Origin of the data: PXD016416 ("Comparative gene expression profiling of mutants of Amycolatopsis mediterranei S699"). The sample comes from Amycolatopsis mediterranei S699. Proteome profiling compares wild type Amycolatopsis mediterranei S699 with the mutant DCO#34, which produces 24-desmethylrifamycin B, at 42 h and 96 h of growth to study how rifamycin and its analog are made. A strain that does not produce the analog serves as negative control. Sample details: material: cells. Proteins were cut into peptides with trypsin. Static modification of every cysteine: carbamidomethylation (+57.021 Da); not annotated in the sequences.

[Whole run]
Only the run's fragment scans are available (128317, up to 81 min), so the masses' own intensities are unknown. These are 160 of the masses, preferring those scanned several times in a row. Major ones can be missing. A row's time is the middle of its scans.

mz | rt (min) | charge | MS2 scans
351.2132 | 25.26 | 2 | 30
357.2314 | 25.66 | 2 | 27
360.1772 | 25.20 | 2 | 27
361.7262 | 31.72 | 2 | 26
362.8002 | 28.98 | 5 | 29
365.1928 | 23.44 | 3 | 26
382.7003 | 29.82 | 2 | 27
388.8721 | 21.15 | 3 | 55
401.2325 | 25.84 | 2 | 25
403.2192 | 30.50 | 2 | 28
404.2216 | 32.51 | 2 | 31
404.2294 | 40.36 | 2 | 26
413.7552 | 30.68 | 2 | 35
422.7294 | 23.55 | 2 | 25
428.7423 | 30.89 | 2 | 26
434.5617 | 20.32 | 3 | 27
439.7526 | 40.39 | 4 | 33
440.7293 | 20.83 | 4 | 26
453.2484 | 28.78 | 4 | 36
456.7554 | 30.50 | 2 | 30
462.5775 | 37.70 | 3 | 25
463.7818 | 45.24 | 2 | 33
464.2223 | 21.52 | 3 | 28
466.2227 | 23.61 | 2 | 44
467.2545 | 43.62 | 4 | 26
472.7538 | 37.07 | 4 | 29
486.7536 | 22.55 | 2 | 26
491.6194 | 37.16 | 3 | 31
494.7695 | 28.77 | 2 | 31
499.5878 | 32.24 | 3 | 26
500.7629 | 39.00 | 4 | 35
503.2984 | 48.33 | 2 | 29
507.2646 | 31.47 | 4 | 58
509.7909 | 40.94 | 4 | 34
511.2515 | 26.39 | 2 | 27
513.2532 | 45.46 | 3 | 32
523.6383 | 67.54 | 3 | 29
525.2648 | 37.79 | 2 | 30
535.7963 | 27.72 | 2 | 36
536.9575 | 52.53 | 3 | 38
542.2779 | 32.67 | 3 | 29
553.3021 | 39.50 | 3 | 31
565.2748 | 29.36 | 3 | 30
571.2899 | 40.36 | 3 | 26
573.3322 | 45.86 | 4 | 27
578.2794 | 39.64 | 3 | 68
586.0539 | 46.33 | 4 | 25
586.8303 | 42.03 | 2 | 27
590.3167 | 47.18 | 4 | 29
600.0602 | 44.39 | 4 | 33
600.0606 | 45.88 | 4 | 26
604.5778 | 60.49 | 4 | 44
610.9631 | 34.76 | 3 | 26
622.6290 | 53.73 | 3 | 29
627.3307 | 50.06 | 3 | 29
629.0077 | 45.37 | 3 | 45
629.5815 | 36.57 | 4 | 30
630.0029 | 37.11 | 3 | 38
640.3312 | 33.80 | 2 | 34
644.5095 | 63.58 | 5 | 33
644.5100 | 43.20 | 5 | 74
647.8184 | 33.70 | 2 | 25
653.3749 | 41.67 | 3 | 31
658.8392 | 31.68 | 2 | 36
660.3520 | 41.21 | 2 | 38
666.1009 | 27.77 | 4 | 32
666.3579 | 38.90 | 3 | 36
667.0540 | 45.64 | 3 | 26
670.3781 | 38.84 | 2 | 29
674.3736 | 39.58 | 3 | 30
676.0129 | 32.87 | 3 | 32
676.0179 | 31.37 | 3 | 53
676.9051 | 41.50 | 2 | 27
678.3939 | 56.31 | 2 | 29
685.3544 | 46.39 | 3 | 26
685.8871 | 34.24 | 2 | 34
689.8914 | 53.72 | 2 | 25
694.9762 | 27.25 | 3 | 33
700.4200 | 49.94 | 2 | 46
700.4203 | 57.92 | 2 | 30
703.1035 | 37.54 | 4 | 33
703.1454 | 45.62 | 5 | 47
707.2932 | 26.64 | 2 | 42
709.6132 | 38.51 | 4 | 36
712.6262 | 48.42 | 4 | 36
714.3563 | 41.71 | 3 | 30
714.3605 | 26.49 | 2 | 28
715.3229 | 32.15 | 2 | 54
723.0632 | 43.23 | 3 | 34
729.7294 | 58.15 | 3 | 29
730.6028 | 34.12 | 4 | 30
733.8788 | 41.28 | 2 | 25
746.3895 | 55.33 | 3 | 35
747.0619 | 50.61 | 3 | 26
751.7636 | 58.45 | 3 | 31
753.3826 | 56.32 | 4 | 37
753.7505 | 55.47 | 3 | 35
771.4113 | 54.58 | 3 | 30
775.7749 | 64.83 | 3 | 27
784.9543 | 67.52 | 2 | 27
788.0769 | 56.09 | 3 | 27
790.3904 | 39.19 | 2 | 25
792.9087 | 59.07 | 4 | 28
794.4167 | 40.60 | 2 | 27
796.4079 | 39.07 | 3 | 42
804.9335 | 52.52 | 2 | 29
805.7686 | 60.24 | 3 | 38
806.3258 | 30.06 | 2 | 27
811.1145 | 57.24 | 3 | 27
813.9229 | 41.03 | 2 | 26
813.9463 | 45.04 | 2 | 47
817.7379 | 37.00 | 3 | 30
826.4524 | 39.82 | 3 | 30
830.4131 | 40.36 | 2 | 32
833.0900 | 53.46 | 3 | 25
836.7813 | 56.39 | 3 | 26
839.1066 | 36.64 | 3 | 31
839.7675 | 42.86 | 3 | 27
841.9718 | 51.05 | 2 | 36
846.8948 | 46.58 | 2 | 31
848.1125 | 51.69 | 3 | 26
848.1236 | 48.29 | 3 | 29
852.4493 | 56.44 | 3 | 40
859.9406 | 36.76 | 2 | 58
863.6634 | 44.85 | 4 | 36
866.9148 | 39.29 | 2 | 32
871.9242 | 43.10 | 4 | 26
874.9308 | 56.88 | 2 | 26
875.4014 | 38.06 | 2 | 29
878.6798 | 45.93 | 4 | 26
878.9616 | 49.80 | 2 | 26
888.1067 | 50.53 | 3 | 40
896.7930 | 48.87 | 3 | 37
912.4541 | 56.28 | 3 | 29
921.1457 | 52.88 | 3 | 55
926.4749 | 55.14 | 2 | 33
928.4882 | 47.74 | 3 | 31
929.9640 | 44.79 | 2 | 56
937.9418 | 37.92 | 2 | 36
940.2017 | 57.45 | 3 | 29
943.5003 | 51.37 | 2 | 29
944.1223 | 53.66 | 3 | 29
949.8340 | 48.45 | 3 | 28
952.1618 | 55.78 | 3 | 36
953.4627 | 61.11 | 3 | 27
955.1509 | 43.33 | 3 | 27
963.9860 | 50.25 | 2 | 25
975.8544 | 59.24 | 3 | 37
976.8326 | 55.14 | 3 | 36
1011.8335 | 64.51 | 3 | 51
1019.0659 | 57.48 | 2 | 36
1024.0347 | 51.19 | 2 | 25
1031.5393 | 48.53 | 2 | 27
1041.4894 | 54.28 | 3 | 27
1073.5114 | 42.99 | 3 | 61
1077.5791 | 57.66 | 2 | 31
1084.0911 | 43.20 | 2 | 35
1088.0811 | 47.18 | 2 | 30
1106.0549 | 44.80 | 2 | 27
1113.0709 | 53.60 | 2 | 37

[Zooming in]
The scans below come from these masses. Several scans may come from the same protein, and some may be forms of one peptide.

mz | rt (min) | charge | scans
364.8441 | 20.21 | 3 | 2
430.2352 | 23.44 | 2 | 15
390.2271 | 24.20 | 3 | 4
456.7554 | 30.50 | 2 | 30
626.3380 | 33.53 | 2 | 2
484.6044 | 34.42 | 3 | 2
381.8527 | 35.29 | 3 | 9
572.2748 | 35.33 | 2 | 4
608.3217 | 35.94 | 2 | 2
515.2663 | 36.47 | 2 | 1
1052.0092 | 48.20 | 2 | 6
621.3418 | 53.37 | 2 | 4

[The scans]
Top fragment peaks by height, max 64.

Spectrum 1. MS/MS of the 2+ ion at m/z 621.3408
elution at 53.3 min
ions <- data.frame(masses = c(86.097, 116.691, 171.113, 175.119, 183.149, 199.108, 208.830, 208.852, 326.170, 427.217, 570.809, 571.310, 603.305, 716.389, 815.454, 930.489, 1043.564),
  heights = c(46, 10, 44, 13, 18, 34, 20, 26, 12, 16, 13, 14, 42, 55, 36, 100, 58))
Proposed sequence: TPLDVLDELAR
How sure: 99%
Protein: Phosphomannomutase (RAM_04620, A0A9R0U6B0)
Annotation: 175.12: y1 +R | 603.31: y5 | 716.39: y6 +L | 815.45: y7 +V | 930.49: y8 +D | 1043.56: y9 +L | 570.81: y10^2+ +P | 199.11: b2 +TP | 427.22: b4 +LD | 171.11: a2 | 326.17: internal PLD | 86.10: L/I immonium | 571.31: y10^2+ isotope

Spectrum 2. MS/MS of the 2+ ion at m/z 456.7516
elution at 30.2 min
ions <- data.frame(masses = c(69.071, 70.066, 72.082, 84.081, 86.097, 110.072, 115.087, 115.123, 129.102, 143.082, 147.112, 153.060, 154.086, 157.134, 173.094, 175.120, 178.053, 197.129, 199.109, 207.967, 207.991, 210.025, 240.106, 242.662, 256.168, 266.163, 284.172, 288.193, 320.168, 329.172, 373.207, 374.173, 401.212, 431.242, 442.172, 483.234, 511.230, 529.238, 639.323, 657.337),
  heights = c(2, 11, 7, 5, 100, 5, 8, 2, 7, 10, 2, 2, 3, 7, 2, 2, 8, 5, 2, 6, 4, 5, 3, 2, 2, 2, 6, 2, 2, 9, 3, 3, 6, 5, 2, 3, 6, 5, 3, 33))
Proposed sequence: AAIPEFHK
How sure: 99%
Protein: Protein translocase subunit SecA (secA, A0A9R0NSB5)
Annotation: 147.11: y1 +K | 284.17: y2 +H | 431.24: y3 +F | 657.34: y5 +PE | 329.17: y5^2+ | 143.08: b2 +AA | 256.17: b3 +I | 129.10: y1-H2O | 266.16: y2-H2O | 639.32: y5-H2O | 320.17: y5-H2O^2+ | 115.09: a2 | 374.17: internal PEF | 511.23: internal PEFH | 70.07: P immonium | 84.08: K-NH3 immonium | 86.10: L/I immonium | 110.07: H immonium

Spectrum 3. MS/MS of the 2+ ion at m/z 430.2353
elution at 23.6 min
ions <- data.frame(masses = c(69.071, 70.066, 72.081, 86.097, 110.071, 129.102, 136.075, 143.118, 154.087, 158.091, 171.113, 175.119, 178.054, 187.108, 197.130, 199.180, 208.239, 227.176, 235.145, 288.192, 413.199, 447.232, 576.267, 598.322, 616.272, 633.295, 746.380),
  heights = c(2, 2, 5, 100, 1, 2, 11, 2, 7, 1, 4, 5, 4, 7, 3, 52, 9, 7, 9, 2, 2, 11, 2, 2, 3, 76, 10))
Proposed sequence: IIGEANSR
How sure: 99%
Protein: Protein translocase subunit SecA (secA, A0A9R0NSB5)
Annotation: 175.12: y1 +R | 447.23: y4 +ANS | 633.30: y6 +GE | 746.38: y7 +I | 227.18: b2 +II | 598.32: b6 | 158.09: y1-NH3 | 616.27: y6-NH3 | 199.18: a2 | 143.12: internal IG-CO | 171.11: internal IG | 86.10: L/I immonium

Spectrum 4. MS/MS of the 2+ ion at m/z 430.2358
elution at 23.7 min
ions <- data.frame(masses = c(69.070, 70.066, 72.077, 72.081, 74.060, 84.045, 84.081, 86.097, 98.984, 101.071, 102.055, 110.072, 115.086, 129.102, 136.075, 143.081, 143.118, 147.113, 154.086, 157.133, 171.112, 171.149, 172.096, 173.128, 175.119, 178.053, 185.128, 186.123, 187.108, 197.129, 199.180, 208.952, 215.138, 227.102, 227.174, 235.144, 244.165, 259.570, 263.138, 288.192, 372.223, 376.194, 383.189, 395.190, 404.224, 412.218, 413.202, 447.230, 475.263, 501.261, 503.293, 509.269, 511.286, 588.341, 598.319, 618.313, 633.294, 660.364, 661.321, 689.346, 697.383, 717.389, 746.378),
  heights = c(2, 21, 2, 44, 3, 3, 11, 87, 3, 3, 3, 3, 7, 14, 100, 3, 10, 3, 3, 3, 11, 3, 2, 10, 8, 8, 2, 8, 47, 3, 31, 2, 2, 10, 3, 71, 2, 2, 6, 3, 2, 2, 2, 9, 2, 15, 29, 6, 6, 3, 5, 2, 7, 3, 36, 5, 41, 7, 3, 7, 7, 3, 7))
Same precursor as scan 3 and at about the same time. Recurring here: that scan's b2, b6, y1, y4, y6 and y7.
Proposed sequence: IIGEANSR
How sure: 98%
Protein: Protein translocase subunit SecA (secA, A0A9R0NSB5)
Annotation: 175.12: y1 +R | 376.19: y3 +NS | 447.23: y4 +A | 633.29: y6 +GE | 746.38: y7 +I | 227.17: b2 +II | 598.32: b6 | 199.18: a2 | 84.05: E-H2O immonium | 86.10: L/I immonium | 102.06: E immonium
Probably mixed in: AAELAGTAR/2 at m/z 430.23, with 143.08: b2 | 404.22: y4 | 475.26: y5 | 588.34: y6 | 717.39: y7

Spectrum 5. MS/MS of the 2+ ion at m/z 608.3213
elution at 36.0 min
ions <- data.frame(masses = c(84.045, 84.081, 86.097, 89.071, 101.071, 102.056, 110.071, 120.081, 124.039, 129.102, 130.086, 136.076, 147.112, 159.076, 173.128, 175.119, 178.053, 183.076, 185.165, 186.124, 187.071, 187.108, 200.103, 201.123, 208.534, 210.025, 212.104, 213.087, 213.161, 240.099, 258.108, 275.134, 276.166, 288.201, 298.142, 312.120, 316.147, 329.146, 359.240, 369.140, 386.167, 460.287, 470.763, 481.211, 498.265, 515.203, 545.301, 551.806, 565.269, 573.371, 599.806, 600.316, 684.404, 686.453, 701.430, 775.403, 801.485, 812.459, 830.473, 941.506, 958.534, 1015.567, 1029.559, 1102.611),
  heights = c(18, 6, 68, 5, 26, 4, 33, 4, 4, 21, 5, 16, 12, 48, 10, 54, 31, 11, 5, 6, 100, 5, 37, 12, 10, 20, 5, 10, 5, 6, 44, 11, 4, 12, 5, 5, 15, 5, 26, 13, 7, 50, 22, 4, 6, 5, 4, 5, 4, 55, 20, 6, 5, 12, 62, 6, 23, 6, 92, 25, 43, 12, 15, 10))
Proposed sequence: DAAQEQLTALR
How sure: 99%
Protein: Phosphomannomutase (RAM_04620, A0A9R0U6B0)
Annotation: 175.12: y1 +R | 288.20: y2 +L | 359.24: y3 +A | 460.29: y4 +T | 573.37: y5 +L | 701.43: y6 +Q | 830.47: y7 +E | 958.53: y8 +Q | 1029.56: y9 +A | 187.07: b2 +DA | 258.11: b3 +A | 386.17: b4 +Q | 684.40: y6-NH3 | 812.46: y7-H2O | 941.51: y8-NH3 | 470.76: y8-H2O^2+ | 240.10: b3-H2O | 369.14: b4-NH3 | 159.08: a2 | 599.81: p-NH3^2+ | 200.10: internal AQ | 329.15: internal AQE | 84.05: E-H2O immonium | 86.10: L/I immonium | 101.07: Q immonium | 102.06: E immonium

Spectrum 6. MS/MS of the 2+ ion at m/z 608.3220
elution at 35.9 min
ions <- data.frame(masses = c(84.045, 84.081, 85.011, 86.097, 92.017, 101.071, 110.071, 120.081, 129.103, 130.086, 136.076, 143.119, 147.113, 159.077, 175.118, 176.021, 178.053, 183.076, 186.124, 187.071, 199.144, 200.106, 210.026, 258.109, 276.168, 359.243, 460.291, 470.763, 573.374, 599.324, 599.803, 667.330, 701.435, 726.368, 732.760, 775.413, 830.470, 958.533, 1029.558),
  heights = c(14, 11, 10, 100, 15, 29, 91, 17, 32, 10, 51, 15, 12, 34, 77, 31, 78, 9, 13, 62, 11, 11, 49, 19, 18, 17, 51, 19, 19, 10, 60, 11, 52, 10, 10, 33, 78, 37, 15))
Same precursor as scan 5 and at about the same time. Recurring here: scan 5's y1, y3, y4, y5, y6, y7, y8 and y9.
Proposed sequence: DAAQEQLTALR
How sure: 99%
Protein: Phosphomannomutase (RAM_04620, A0A9R0U6B0)
Annotation: 175.12: y1 +R | 359.24: y3 +AL | 460.29: y4 +T | 573.37: y5 +L | 701.44: y6 +Q | 830.47: y7 +E | 958.53: y8 +Q | 1029.56: y9 +A | 187.07: b2 +DA | 258.11: b3 +A | 470.76: y8-H2O^2+ | 159.08: a2 | 599.32: p-H2O^2+ | 599.80: p-NH3^2+ | 84.05: E-H2O immonium | 86.10: L/I immonium | 101.07: Q immonium

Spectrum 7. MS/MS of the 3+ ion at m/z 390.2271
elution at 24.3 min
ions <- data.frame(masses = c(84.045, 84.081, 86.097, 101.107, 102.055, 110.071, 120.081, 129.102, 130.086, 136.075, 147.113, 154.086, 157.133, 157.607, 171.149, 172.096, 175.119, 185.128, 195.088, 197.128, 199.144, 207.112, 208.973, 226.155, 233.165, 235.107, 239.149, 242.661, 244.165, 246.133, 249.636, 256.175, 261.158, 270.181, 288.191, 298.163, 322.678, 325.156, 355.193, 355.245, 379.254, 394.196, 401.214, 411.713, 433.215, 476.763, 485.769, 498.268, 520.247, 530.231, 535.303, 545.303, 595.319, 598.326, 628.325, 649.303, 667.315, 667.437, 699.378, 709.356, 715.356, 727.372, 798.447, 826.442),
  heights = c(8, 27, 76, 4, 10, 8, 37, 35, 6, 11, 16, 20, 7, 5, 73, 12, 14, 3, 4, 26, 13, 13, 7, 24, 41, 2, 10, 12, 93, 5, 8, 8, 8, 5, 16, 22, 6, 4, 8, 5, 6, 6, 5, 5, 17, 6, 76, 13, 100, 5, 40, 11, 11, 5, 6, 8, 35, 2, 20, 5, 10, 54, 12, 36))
Proposed sequence: VVVRPSGTEPK
How sure: 99%
Protein: Phosphomannomutase (RAM_04620, A0A9R0U6B0)
Annotation: 147.11: y1 +K | 244.17: y2 +P | 715.36: y7 | 485.77: y9^2+ +VR | 535.30: y10^2+ +V | 199.14: b2 +VV | 129.10: y1-H2O | 130.09: y1-NH3 | 226.16: y2-H2O | 355.19: y3-H2O | 476.76: y9-H2O^2+ | 171.15: a2 | 355.25: internal VVR | 84.05: E-H2O immonium | 84.08: K-NH3 immonium | 101.11: K immonium | 102.06: E immonium

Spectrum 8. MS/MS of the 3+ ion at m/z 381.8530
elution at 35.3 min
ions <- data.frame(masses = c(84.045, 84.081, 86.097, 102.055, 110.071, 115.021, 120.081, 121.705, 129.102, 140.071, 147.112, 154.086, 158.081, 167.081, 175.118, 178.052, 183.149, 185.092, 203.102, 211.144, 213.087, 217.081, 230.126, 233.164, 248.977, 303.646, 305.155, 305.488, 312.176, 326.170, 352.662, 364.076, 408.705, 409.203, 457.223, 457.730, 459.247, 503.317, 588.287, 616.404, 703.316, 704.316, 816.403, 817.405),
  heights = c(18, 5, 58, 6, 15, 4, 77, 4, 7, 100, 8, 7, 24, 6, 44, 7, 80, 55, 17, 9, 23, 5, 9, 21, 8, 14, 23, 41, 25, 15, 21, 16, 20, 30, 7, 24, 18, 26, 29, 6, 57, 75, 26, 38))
Proposed sequence: ETPLDEFHR
How sure: 99%
Protein: Protein translocase subunit SecA (secA, A0A9R0NSB5)
Annotation: 175.12: y1 +R | 312.18: y2 +H | 459.25: y3 +F | 230.13: y3^2+ | 588.29: y4 +E | 703.32: y5 +D | 816.40: y6 +L | 408.71: y6^2+ | 457.22: y7^2+ +P | 305.16: y7^3+ | 213.09: b2-H2O | 102.06: a1 | 203.10: a2 | 326.17: internal PLD | 84.05: E-H2O immonium | 86.10: L/I immonium | 110.07: H immonium | 120.08: F immonium

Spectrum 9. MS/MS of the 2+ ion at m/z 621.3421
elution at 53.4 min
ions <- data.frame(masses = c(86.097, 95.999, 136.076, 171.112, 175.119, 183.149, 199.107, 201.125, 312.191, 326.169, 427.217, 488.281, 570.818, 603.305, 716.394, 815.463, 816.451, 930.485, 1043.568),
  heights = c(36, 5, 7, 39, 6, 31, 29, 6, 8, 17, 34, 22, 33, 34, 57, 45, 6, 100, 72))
Same precursor as scan 1 and at about the same time. Recurring here: scan 1's b4, y1, y5, y6, y7, y8, y9 and y10^2+.
Proposed sequence: TPLDVLDELAR
How sure: 99%
Protein: Phosphomannomutase (RAM_04620, A0A9R0U6B0)
Annotation: 175.12: y1 +R | 488.28: y4 +ELA | 603.31: y5 +D | 716.39: y6 +L | 815.46: y7 +V | 930.49: y8 +D | 1043.57: y9 +L | 570.82: y10^2+ +P | 199.11: b2 +TP | 312.19: b3 +L | 427.22: b4 +D | 171.11: a2 | 326.17: internal PLD | 86.10: L/I immonium

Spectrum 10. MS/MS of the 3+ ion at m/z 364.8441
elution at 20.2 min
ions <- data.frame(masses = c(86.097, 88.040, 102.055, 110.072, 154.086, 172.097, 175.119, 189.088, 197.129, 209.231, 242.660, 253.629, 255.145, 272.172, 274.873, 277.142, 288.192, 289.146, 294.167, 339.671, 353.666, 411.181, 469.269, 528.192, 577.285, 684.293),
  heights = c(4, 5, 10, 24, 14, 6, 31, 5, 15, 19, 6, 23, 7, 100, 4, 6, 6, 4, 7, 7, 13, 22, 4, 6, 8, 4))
Proposed sequence: HRPDAEDPR
How sure: 99%
Protein: Tat pathway signal sequence domain protein (RAM_46070, A0A9R0UE01)
Annotation: 175.12: y1 +R | 272.17: y2 +P | 294.17: b2 +HR | 253.63: b4^2+ +PD | 577.29: b5 +A | 289.15: b5^2+ | 353.67: b6^2+ +E | 411.18: b7^2+ +D | 255.15: y2-NH3 | 684.29: y6-H2O | 277.14: b2-NH3 | 528.19: internal PDAED | 88.04: D immonium | 102.06: E immonium | 110.07: H immonium

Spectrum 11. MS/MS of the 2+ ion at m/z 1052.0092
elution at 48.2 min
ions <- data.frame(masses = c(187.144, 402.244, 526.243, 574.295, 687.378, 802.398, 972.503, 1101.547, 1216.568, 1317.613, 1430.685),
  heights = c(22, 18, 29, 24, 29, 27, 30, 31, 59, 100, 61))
Proposed sequence: TLEEAELTDEGIDLGDAGVR
How sure: 90%
Protein: Protein translocase subunit SecA (secA, A0A9R0NSB5)
Annotation: 402.24: y4 | 574.30: y6 +GD | 687.38: y7 +L | 802.40: y8 +D | 972.50: y10 +GI | 1101.55: y11 +E | 1216.57: y12 +D | 1317.61: y13 +T | 1430.69: y14 +L | 526.24: b5-H2O | 187.14: a2

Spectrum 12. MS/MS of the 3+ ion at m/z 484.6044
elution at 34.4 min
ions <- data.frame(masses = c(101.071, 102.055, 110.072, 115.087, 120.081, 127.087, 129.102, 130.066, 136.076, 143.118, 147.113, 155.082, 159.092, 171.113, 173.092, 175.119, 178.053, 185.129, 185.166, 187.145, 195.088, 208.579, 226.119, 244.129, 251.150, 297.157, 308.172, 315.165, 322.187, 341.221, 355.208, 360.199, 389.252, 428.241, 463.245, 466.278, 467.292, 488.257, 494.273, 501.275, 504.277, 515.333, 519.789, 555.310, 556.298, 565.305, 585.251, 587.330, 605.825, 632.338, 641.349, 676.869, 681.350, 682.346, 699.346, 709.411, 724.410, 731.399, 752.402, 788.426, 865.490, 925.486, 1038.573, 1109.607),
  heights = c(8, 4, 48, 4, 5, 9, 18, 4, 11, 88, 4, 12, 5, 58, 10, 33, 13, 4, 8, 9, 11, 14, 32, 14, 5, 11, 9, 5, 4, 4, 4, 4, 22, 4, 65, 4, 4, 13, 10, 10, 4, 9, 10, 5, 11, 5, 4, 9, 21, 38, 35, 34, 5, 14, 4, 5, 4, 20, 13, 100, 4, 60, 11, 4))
Proposed sequence: VAATALHGVGADTLR
How sure: 99%
Protein: Phosphomannomutase (RAM_04620, A0A9R0U6B0)
Annotation: 175.12: y1 +R | 389.25: y3 +TL | 504.28: y4 +D | 632.34: y6 +GA | 731.40: y7 +V | 788.43: y8 +G | 925.49: y9 +H | 463.25: y9^2+ | 1038.57: y10 +L | 519.79: y10^2+ | 1109.61: y11 +A | 555.31: y11^2+ | 605.83: y12^2+ +T | 641.35: y13^2+ +A | 676.87: y14^2+ +A | 171.11: b2 +VA | 244.13: y4-NH3^2+ | 143.12: a2 | 155.08: internal AT-H2O | 173.09: internal AT | 185.13: internal AL | 195.09: internal HG | 251.15: internal LH | 308.17: internal LHG | 315.17: internal AATA | 322.19: internal ALH | 110.07: H immonium

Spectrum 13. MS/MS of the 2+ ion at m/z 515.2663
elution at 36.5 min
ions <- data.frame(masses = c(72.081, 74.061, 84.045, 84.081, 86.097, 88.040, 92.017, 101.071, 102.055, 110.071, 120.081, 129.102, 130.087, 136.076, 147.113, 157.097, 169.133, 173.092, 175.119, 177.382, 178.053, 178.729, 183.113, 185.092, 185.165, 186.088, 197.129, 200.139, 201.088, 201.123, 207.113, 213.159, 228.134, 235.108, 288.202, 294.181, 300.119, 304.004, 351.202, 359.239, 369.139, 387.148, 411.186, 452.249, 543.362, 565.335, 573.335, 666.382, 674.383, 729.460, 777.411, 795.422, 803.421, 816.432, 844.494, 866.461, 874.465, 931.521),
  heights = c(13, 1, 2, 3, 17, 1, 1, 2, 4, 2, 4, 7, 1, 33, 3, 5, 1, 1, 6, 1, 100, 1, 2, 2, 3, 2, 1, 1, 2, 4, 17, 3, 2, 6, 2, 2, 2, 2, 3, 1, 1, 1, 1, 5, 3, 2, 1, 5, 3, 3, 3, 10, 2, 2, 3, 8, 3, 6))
Proposed sequence: YAETLTGFK
How sure: 99%
Protein: Phosphomannomutase (RAM_04620, A0A9R0U6B0)
Annotation: 147.11: y1 +K | 294.18: y2 +F | 351.20: y3 +G | 452.25: y4 +T | 565.34: y5 +L | 666.38: y6 +T | 795.42: y7 +E | 866.46: y8 +A | 235.11: b2 +YA | 129.10: y1-H2O | 130.09: y1-NH3 | 777.41: y7-H2O | 207.11: a2 | 74.06: T immonium | 84.05: E-H2O immonium | 84.08: K-NH3 immonium | 86.10: L/I immonium | 102.06: E immonium | 120.08: F immonium | 136.08: Y immonium

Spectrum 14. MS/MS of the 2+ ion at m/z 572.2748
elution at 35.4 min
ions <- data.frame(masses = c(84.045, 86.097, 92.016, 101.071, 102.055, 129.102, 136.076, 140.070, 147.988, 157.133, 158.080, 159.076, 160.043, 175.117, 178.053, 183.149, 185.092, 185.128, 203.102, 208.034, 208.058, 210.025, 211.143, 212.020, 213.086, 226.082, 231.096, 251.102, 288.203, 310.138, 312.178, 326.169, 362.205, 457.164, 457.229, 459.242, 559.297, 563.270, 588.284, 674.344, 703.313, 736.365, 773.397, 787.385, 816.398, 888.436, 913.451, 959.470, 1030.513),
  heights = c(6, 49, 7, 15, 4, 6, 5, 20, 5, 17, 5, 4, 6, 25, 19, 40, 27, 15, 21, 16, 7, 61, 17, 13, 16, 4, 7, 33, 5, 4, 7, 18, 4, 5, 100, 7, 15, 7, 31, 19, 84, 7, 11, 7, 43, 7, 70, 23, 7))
The same neutral mass as scan 8, in a different charge state and at about the same time. Recurring here: that scan's y1, y2, y3, y4, y5, y6 and y7^2+.
Proposed sequence: ETPLDEFHR
How sure: 99%
Protein: Protein translocase subunit SecA (secA, A0A9R0NSB5)
Annotation: 175.12: y1 +R | 312.18: y2 +H | 459.24: y3 +F | 588.28: y4 +E | 703.31: y5 +D | 816.40: y6 +L | 913.45: y7 +P | 457.23: y7^2+ | 231.10: b2 +ET | 213.09: b2-H2O | 310.14: b3-H2O | 102.06: a1 | 203.10: a2 | 563.27: p-H2O^2+ | 183.15: internal PL-CO | 211.14: internal PL | 326.17: internal PLD | 84.05: E-H2O immonium | 86.10: L/I immonium

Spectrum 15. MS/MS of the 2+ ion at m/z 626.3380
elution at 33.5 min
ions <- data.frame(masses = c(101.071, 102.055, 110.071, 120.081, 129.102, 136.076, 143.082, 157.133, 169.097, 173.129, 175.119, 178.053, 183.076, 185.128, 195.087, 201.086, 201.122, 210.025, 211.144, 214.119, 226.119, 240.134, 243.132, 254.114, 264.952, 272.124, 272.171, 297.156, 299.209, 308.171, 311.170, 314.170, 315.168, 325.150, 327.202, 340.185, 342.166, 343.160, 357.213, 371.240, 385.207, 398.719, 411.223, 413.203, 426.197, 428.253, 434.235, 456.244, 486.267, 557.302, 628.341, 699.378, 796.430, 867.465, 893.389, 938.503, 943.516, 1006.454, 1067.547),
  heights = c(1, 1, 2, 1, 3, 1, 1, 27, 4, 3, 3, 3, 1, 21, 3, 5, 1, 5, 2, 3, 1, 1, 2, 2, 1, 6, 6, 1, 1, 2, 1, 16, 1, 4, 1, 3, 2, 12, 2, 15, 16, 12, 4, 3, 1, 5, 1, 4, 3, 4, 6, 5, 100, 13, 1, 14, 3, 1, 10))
Proposed sequence: AIEAAPAAADVPR
How sure: 99%
Protein: Phosphomannomutase (RAM_04620, A0A9R0U6B0)
Annotation: 175.12: y1 +R | 272.17: y2 +P | 371.24: y3 +V | 486.27: y4 +D | 557.30: y5 +A | 628.34: y6 +A | 699.38: y7 +A | 796.43: y8 +P | 398.72: y8^2+ | 867.47: y9 +A | 434.24: y9^2+ | 938.50: y10 +A | 1067.55: y11 +E | 185.13: b2 +AI | 314.17: b3 +E | 385.21: b4 +A | 456.24: b5 +A | 157.13: a2 | 357.21: a4 | 428.25: a5 | 143.08: internal AA | 169.10: internal AP | 183.08: internal EA-H2O | 201.09: internal EA | 214.12: internal AAA | 240.13: internal AAP | 243.13: internal IE | 254.11: internal EAA-H2O | 272.12: internal EAA | 311.17: internal AAPA | 426.20: internal PAAAD | 102.06: E immonium

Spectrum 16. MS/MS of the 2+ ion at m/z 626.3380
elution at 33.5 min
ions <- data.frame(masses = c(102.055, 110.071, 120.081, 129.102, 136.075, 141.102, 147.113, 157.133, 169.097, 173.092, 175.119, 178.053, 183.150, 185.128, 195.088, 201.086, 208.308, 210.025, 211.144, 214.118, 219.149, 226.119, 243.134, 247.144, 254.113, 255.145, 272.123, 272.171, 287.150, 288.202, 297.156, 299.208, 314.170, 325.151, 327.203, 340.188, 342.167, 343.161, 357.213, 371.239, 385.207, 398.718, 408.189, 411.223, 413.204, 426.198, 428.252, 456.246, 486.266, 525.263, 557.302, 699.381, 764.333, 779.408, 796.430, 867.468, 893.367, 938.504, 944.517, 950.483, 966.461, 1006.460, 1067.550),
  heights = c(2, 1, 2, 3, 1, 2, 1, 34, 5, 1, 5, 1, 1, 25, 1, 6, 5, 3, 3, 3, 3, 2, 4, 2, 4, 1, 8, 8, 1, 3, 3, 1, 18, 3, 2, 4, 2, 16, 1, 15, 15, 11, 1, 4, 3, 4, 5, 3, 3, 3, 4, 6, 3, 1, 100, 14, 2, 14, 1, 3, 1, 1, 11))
Same precursor as scan 15 and at about the same time. Shared peaks include scan 15's y4, y5, y7, y8, y8^2+, y9, y10 and y11.
Proposed sequence: AIEAAPAAADVPR
How sure: 99%
Protein: Phosphomannomutase (RAM_04620, A0A9R0U6B0)
Annotation: 175.12: y1 +R | 272.17: y2 +P | 371.24: y3 +V | 486.27: y4 +D | 557.30: y5 +A | 699.38: y7 +AA | 796.43: y8 +P | 398.72: y8^2+ | 867.47: y9 +A | 938.50: y10 +A | 1067.55: y11 +E | 185.13: b2 +AI | 314.17: b3 +E | 385.21: b4 +A | 456.25: b5 +A | 255.15: y2-NH3 | 779.41: y8-NH3 | 157.13: a2 | 357.21: a4 | 428.25: a5 | 141.10: internal AP-CO | 169.10: internal AP | 173.09: internal EA-CO | 201.09: internal EA | 214.12: internal AAA | 243.13: internal IE | 254.11: internal EAA-H2O | 272.12: internal EAA | 426.20: internal PAAAD | 525.26: internal PAAADV | 102.06: E immonium

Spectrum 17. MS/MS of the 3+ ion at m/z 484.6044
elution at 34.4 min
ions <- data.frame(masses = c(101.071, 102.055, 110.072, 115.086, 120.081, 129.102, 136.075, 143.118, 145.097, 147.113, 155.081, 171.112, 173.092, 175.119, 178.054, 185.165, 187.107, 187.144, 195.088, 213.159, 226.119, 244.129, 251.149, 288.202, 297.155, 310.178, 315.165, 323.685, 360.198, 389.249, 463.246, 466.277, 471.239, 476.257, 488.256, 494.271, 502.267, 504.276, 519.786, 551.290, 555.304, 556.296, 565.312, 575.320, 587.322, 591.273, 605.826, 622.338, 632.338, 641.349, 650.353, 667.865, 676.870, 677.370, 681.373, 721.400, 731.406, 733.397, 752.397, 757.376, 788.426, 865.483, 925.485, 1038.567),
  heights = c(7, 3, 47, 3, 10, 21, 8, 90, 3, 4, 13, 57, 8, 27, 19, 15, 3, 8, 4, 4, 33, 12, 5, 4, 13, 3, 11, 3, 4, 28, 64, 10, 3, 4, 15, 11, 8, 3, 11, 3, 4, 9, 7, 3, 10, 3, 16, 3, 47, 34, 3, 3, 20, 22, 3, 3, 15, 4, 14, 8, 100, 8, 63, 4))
The same precursor as scan 12 and at about the same time. Recurring here: scan 12's y9, y9^2+, y10, y10^2+, y11^2+, y12^2+, y13^2+ and y14^2+.
Proposed sequence: VAATALHGVGADTLR
How sure: 99%
Protein: Phosphomannomutase (RAM_04620, A0A9R0U6B0)
Annotation: 175.12: y1 +R | 288.20: y2 +L | 389.25: y3 +T | 504.28: y4 +D | 575.32: y5 +A | 632.34: y6 +G | 731.41: y7 +V | 788.43: y8 +G | 925.49: y9 +H | 463.25: y9^2+ | 1038.57: y10 +L | 519.79: y10^2+ | 555.30: y11^2+ +A | 605.83: y12^2+ +T | 641.35: y13^2+ +A | 676.87: y14^2+ +A | 171.11: b2 +VA | 721.40: b8 | 244.13: y4-NH3^2+ | 667.87: y14-H2O^2+ | 323.69: b7-H2O^2+ | 143.12: a2 | 145.10: internal AT-CO | 155.08: internal AT-H2O | 173.09: internal AT | 195.09: internal HG | 251.15: internal LH | 315.17: internal AATA | 110.07: H immonium | 677.37: y14^2+ isotope

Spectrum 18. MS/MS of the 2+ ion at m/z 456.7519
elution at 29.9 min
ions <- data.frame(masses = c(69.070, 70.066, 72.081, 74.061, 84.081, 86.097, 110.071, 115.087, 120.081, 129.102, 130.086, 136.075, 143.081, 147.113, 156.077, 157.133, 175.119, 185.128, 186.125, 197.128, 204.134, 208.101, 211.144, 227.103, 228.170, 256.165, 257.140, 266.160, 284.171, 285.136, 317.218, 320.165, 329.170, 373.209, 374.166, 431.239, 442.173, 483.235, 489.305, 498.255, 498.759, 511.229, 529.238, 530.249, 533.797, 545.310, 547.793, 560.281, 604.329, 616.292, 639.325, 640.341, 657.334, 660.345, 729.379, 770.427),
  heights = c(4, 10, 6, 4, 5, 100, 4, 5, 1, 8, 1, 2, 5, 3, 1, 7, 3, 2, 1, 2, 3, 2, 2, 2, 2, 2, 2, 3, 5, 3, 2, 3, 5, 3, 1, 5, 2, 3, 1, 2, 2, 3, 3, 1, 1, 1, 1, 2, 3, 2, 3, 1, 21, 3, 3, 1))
The same precursor as scan 2 and at about the same time. Recurring here: that scan's b2, b3, y1, y2, y3, y5 and y5^2+.
Proposed sequence: AAIPEFHK
How sure: 99%
Protein: Protein translocase subunit SecA (secA, A0A9R0NSB5)
Annotation: 147.11: y1 +K | 284.17: y2 +H | 431.24: y3 +F | 560.28: y4 +E | 657.33: y5 +P | 329.17: y5^2+ | 143.08: b2 +AA | 256.17: b3 +I | 129.10: y1-H2O | 130.09: y1-NH3 | 266.16: y2-H2O | 639.33: y5-H2O | 320.17: y5-H2O^2+ | 115.09: a2 | 228.17: a3 | 157.13: internal AI-CO | 185.13: internal AI | 211.14: internal IP | 227.10: internal PE | 257.14: internal FH-CO | 285.14: internal FH | 511.23: internal PEFH | 70.07: P immonium | 84.08: K-NH3 immonium | 86.10: L/I immonium | 110.07: H immonium | 120.08: F immonium

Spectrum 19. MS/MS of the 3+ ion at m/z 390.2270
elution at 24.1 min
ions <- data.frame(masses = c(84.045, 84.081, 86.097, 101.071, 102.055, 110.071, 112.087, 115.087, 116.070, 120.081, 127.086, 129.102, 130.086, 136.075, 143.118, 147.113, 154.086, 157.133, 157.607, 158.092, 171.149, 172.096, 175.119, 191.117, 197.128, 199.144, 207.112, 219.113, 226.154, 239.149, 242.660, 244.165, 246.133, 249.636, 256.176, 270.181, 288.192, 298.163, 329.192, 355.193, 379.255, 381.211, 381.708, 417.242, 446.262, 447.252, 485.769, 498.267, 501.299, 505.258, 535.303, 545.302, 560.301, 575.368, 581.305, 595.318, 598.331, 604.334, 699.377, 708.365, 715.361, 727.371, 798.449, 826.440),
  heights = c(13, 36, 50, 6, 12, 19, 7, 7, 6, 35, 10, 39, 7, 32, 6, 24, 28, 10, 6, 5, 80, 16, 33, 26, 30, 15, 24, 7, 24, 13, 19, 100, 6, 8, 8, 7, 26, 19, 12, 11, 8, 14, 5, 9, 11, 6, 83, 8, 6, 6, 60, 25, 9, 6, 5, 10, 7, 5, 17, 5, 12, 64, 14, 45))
The same precursor as scan 7 and at about the same time. Shared peaks include that scan's b2, y1, y2, y7, y9^2+ and y10^2+.
Proposed sequence: VVVRPSGTEPK
How sure: 98%
Protein: Phosphomannomutase (RAM_04620, A0A9R0U6B0)
Annotation: 147.11: y1 +K | 244.17: y2 +P | 715.36: y7 | 485.77: y9^2+ +VR | 535.30: y10^2+ +V | 199.14: b2 +VV | 129.10: y1-H2O | 130.09: y1-NH3 | 226.15: y2-H2O | 355.19: y3-H2O | 171.15: a2 | 84.05: E-H2O immonium | 84.08: K-NH3 immonium | 102.06: E immonium | 112.09: R-NH3 immonium

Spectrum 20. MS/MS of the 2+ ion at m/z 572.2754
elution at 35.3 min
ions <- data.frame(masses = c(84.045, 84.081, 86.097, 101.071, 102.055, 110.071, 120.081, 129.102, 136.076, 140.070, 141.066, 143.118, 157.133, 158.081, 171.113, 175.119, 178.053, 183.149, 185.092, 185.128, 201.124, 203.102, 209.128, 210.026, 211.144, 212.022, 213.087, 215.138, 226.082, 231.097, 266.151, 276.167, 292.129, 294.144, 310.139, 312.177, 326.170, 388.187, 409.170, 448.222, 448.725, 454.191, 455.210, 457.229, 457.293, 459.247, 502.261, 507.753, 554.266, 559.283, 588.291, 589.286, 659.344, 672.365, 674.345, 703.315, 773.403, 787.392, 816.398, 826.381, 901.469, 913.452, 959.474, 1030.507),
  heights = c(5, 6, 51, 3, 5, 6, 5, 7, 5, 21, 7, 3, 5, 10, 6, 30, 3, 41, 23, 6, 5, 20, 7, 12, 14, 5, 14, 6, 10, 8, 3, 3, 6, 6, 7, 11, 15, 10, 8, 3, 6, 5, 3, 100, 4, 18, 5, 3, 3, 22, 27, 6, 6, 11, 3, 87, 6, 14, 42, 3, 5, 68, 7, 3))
Same neutral mass as scan 8, at another charge and at about the same time. The peaks in common include that scan's y1, y2, y3, y4, y5, y6 and y7^2+.
Proposed sequence: ETPLDEFHR
How sure: 99%
Protein: Protein translocase subunit SecA (secA, A0A9R0NSB5)
Annotation: 175.12: y1 +R | 312.18: y2 +H | 459.25: y3 +F | 588.29: y4 +E | 703.32: y5 +D | 816.40: y6 +L | 913.45: y7 +P | 457.23: y7^2+ | 507.75: y8^2+ +T | 231.10: b2 +ET | 448.22: y7-H2O^2+ | 213.09: b2-H2O | 310.14: b3-H2O | 102.06: a1 | 203.10: a2 | 183.15: internal PL-CO | 211.14: internal PL | 326.17: internal PLD | 455.21: internal PLDE | 84.05: E-H2O immonium | 86.10: L/I immonium | 110.07: H immonium | 120.08: F immonium

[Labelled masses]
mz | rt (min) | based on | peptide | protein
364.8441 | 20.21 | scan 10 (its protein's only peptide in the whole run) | HRPDAEDPR | Tat pathway signal sequence domain protein (A0A9R0UE01) (rests on one peptide)
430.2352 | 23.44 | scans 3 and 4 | IIGEANSR | secA
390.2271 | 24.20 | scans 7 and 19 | VVVRPSGTEPK | Phosphomannomutase (A0A9R0U6B0)
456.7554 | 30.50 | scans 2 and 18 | AAIPEFHK | secA
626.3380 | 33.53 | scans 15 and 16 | AIEAAPAAADVPR | Phosphomannomutase (A0A9R0U6B0)
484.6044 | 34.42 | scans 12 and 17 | VAATALHGVGADTLR | Phosphomannomutase (A0A9R0U6B0)
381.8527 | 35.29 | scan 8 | ETPLDEFHR | secA
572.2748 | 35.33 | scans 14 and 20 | ETPLDEFHR | secA
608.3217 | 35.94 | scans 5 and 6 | DAAQEQLTALR | Phosphomannomutase (A0A9R0U6B0)
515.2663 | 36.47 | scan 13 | YAETLTGFK | Phosphomannomutase (A0A9R0U6B0)
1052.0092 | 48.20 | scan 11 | TLEEAELTDEGIDLGDAGVR | secA
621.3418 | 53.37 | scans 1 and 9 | TPLDVLDELAR | Phosphomannomutase (A0A9R0U6B0)

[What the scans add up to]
- Scans 1, 5, 6, 7, 9, 12, 13, 15, 16, 17 and 19: 6 peptides of Phosphomannomutase (RAM_04620, A0A9R0U6B0). These scans cover residues 185-197, 227-241, 366-374, 425-435, 496-506 and 526-536 of its 544 residues.
- Scans 2, 3, 4, 8, 11, 14, 18 and 20: 4 peptides of Protein translocase subunit SecA (secA, A0A9R0NSB5). These scans cover residues 699-723 and 727-746 of its 779 residues.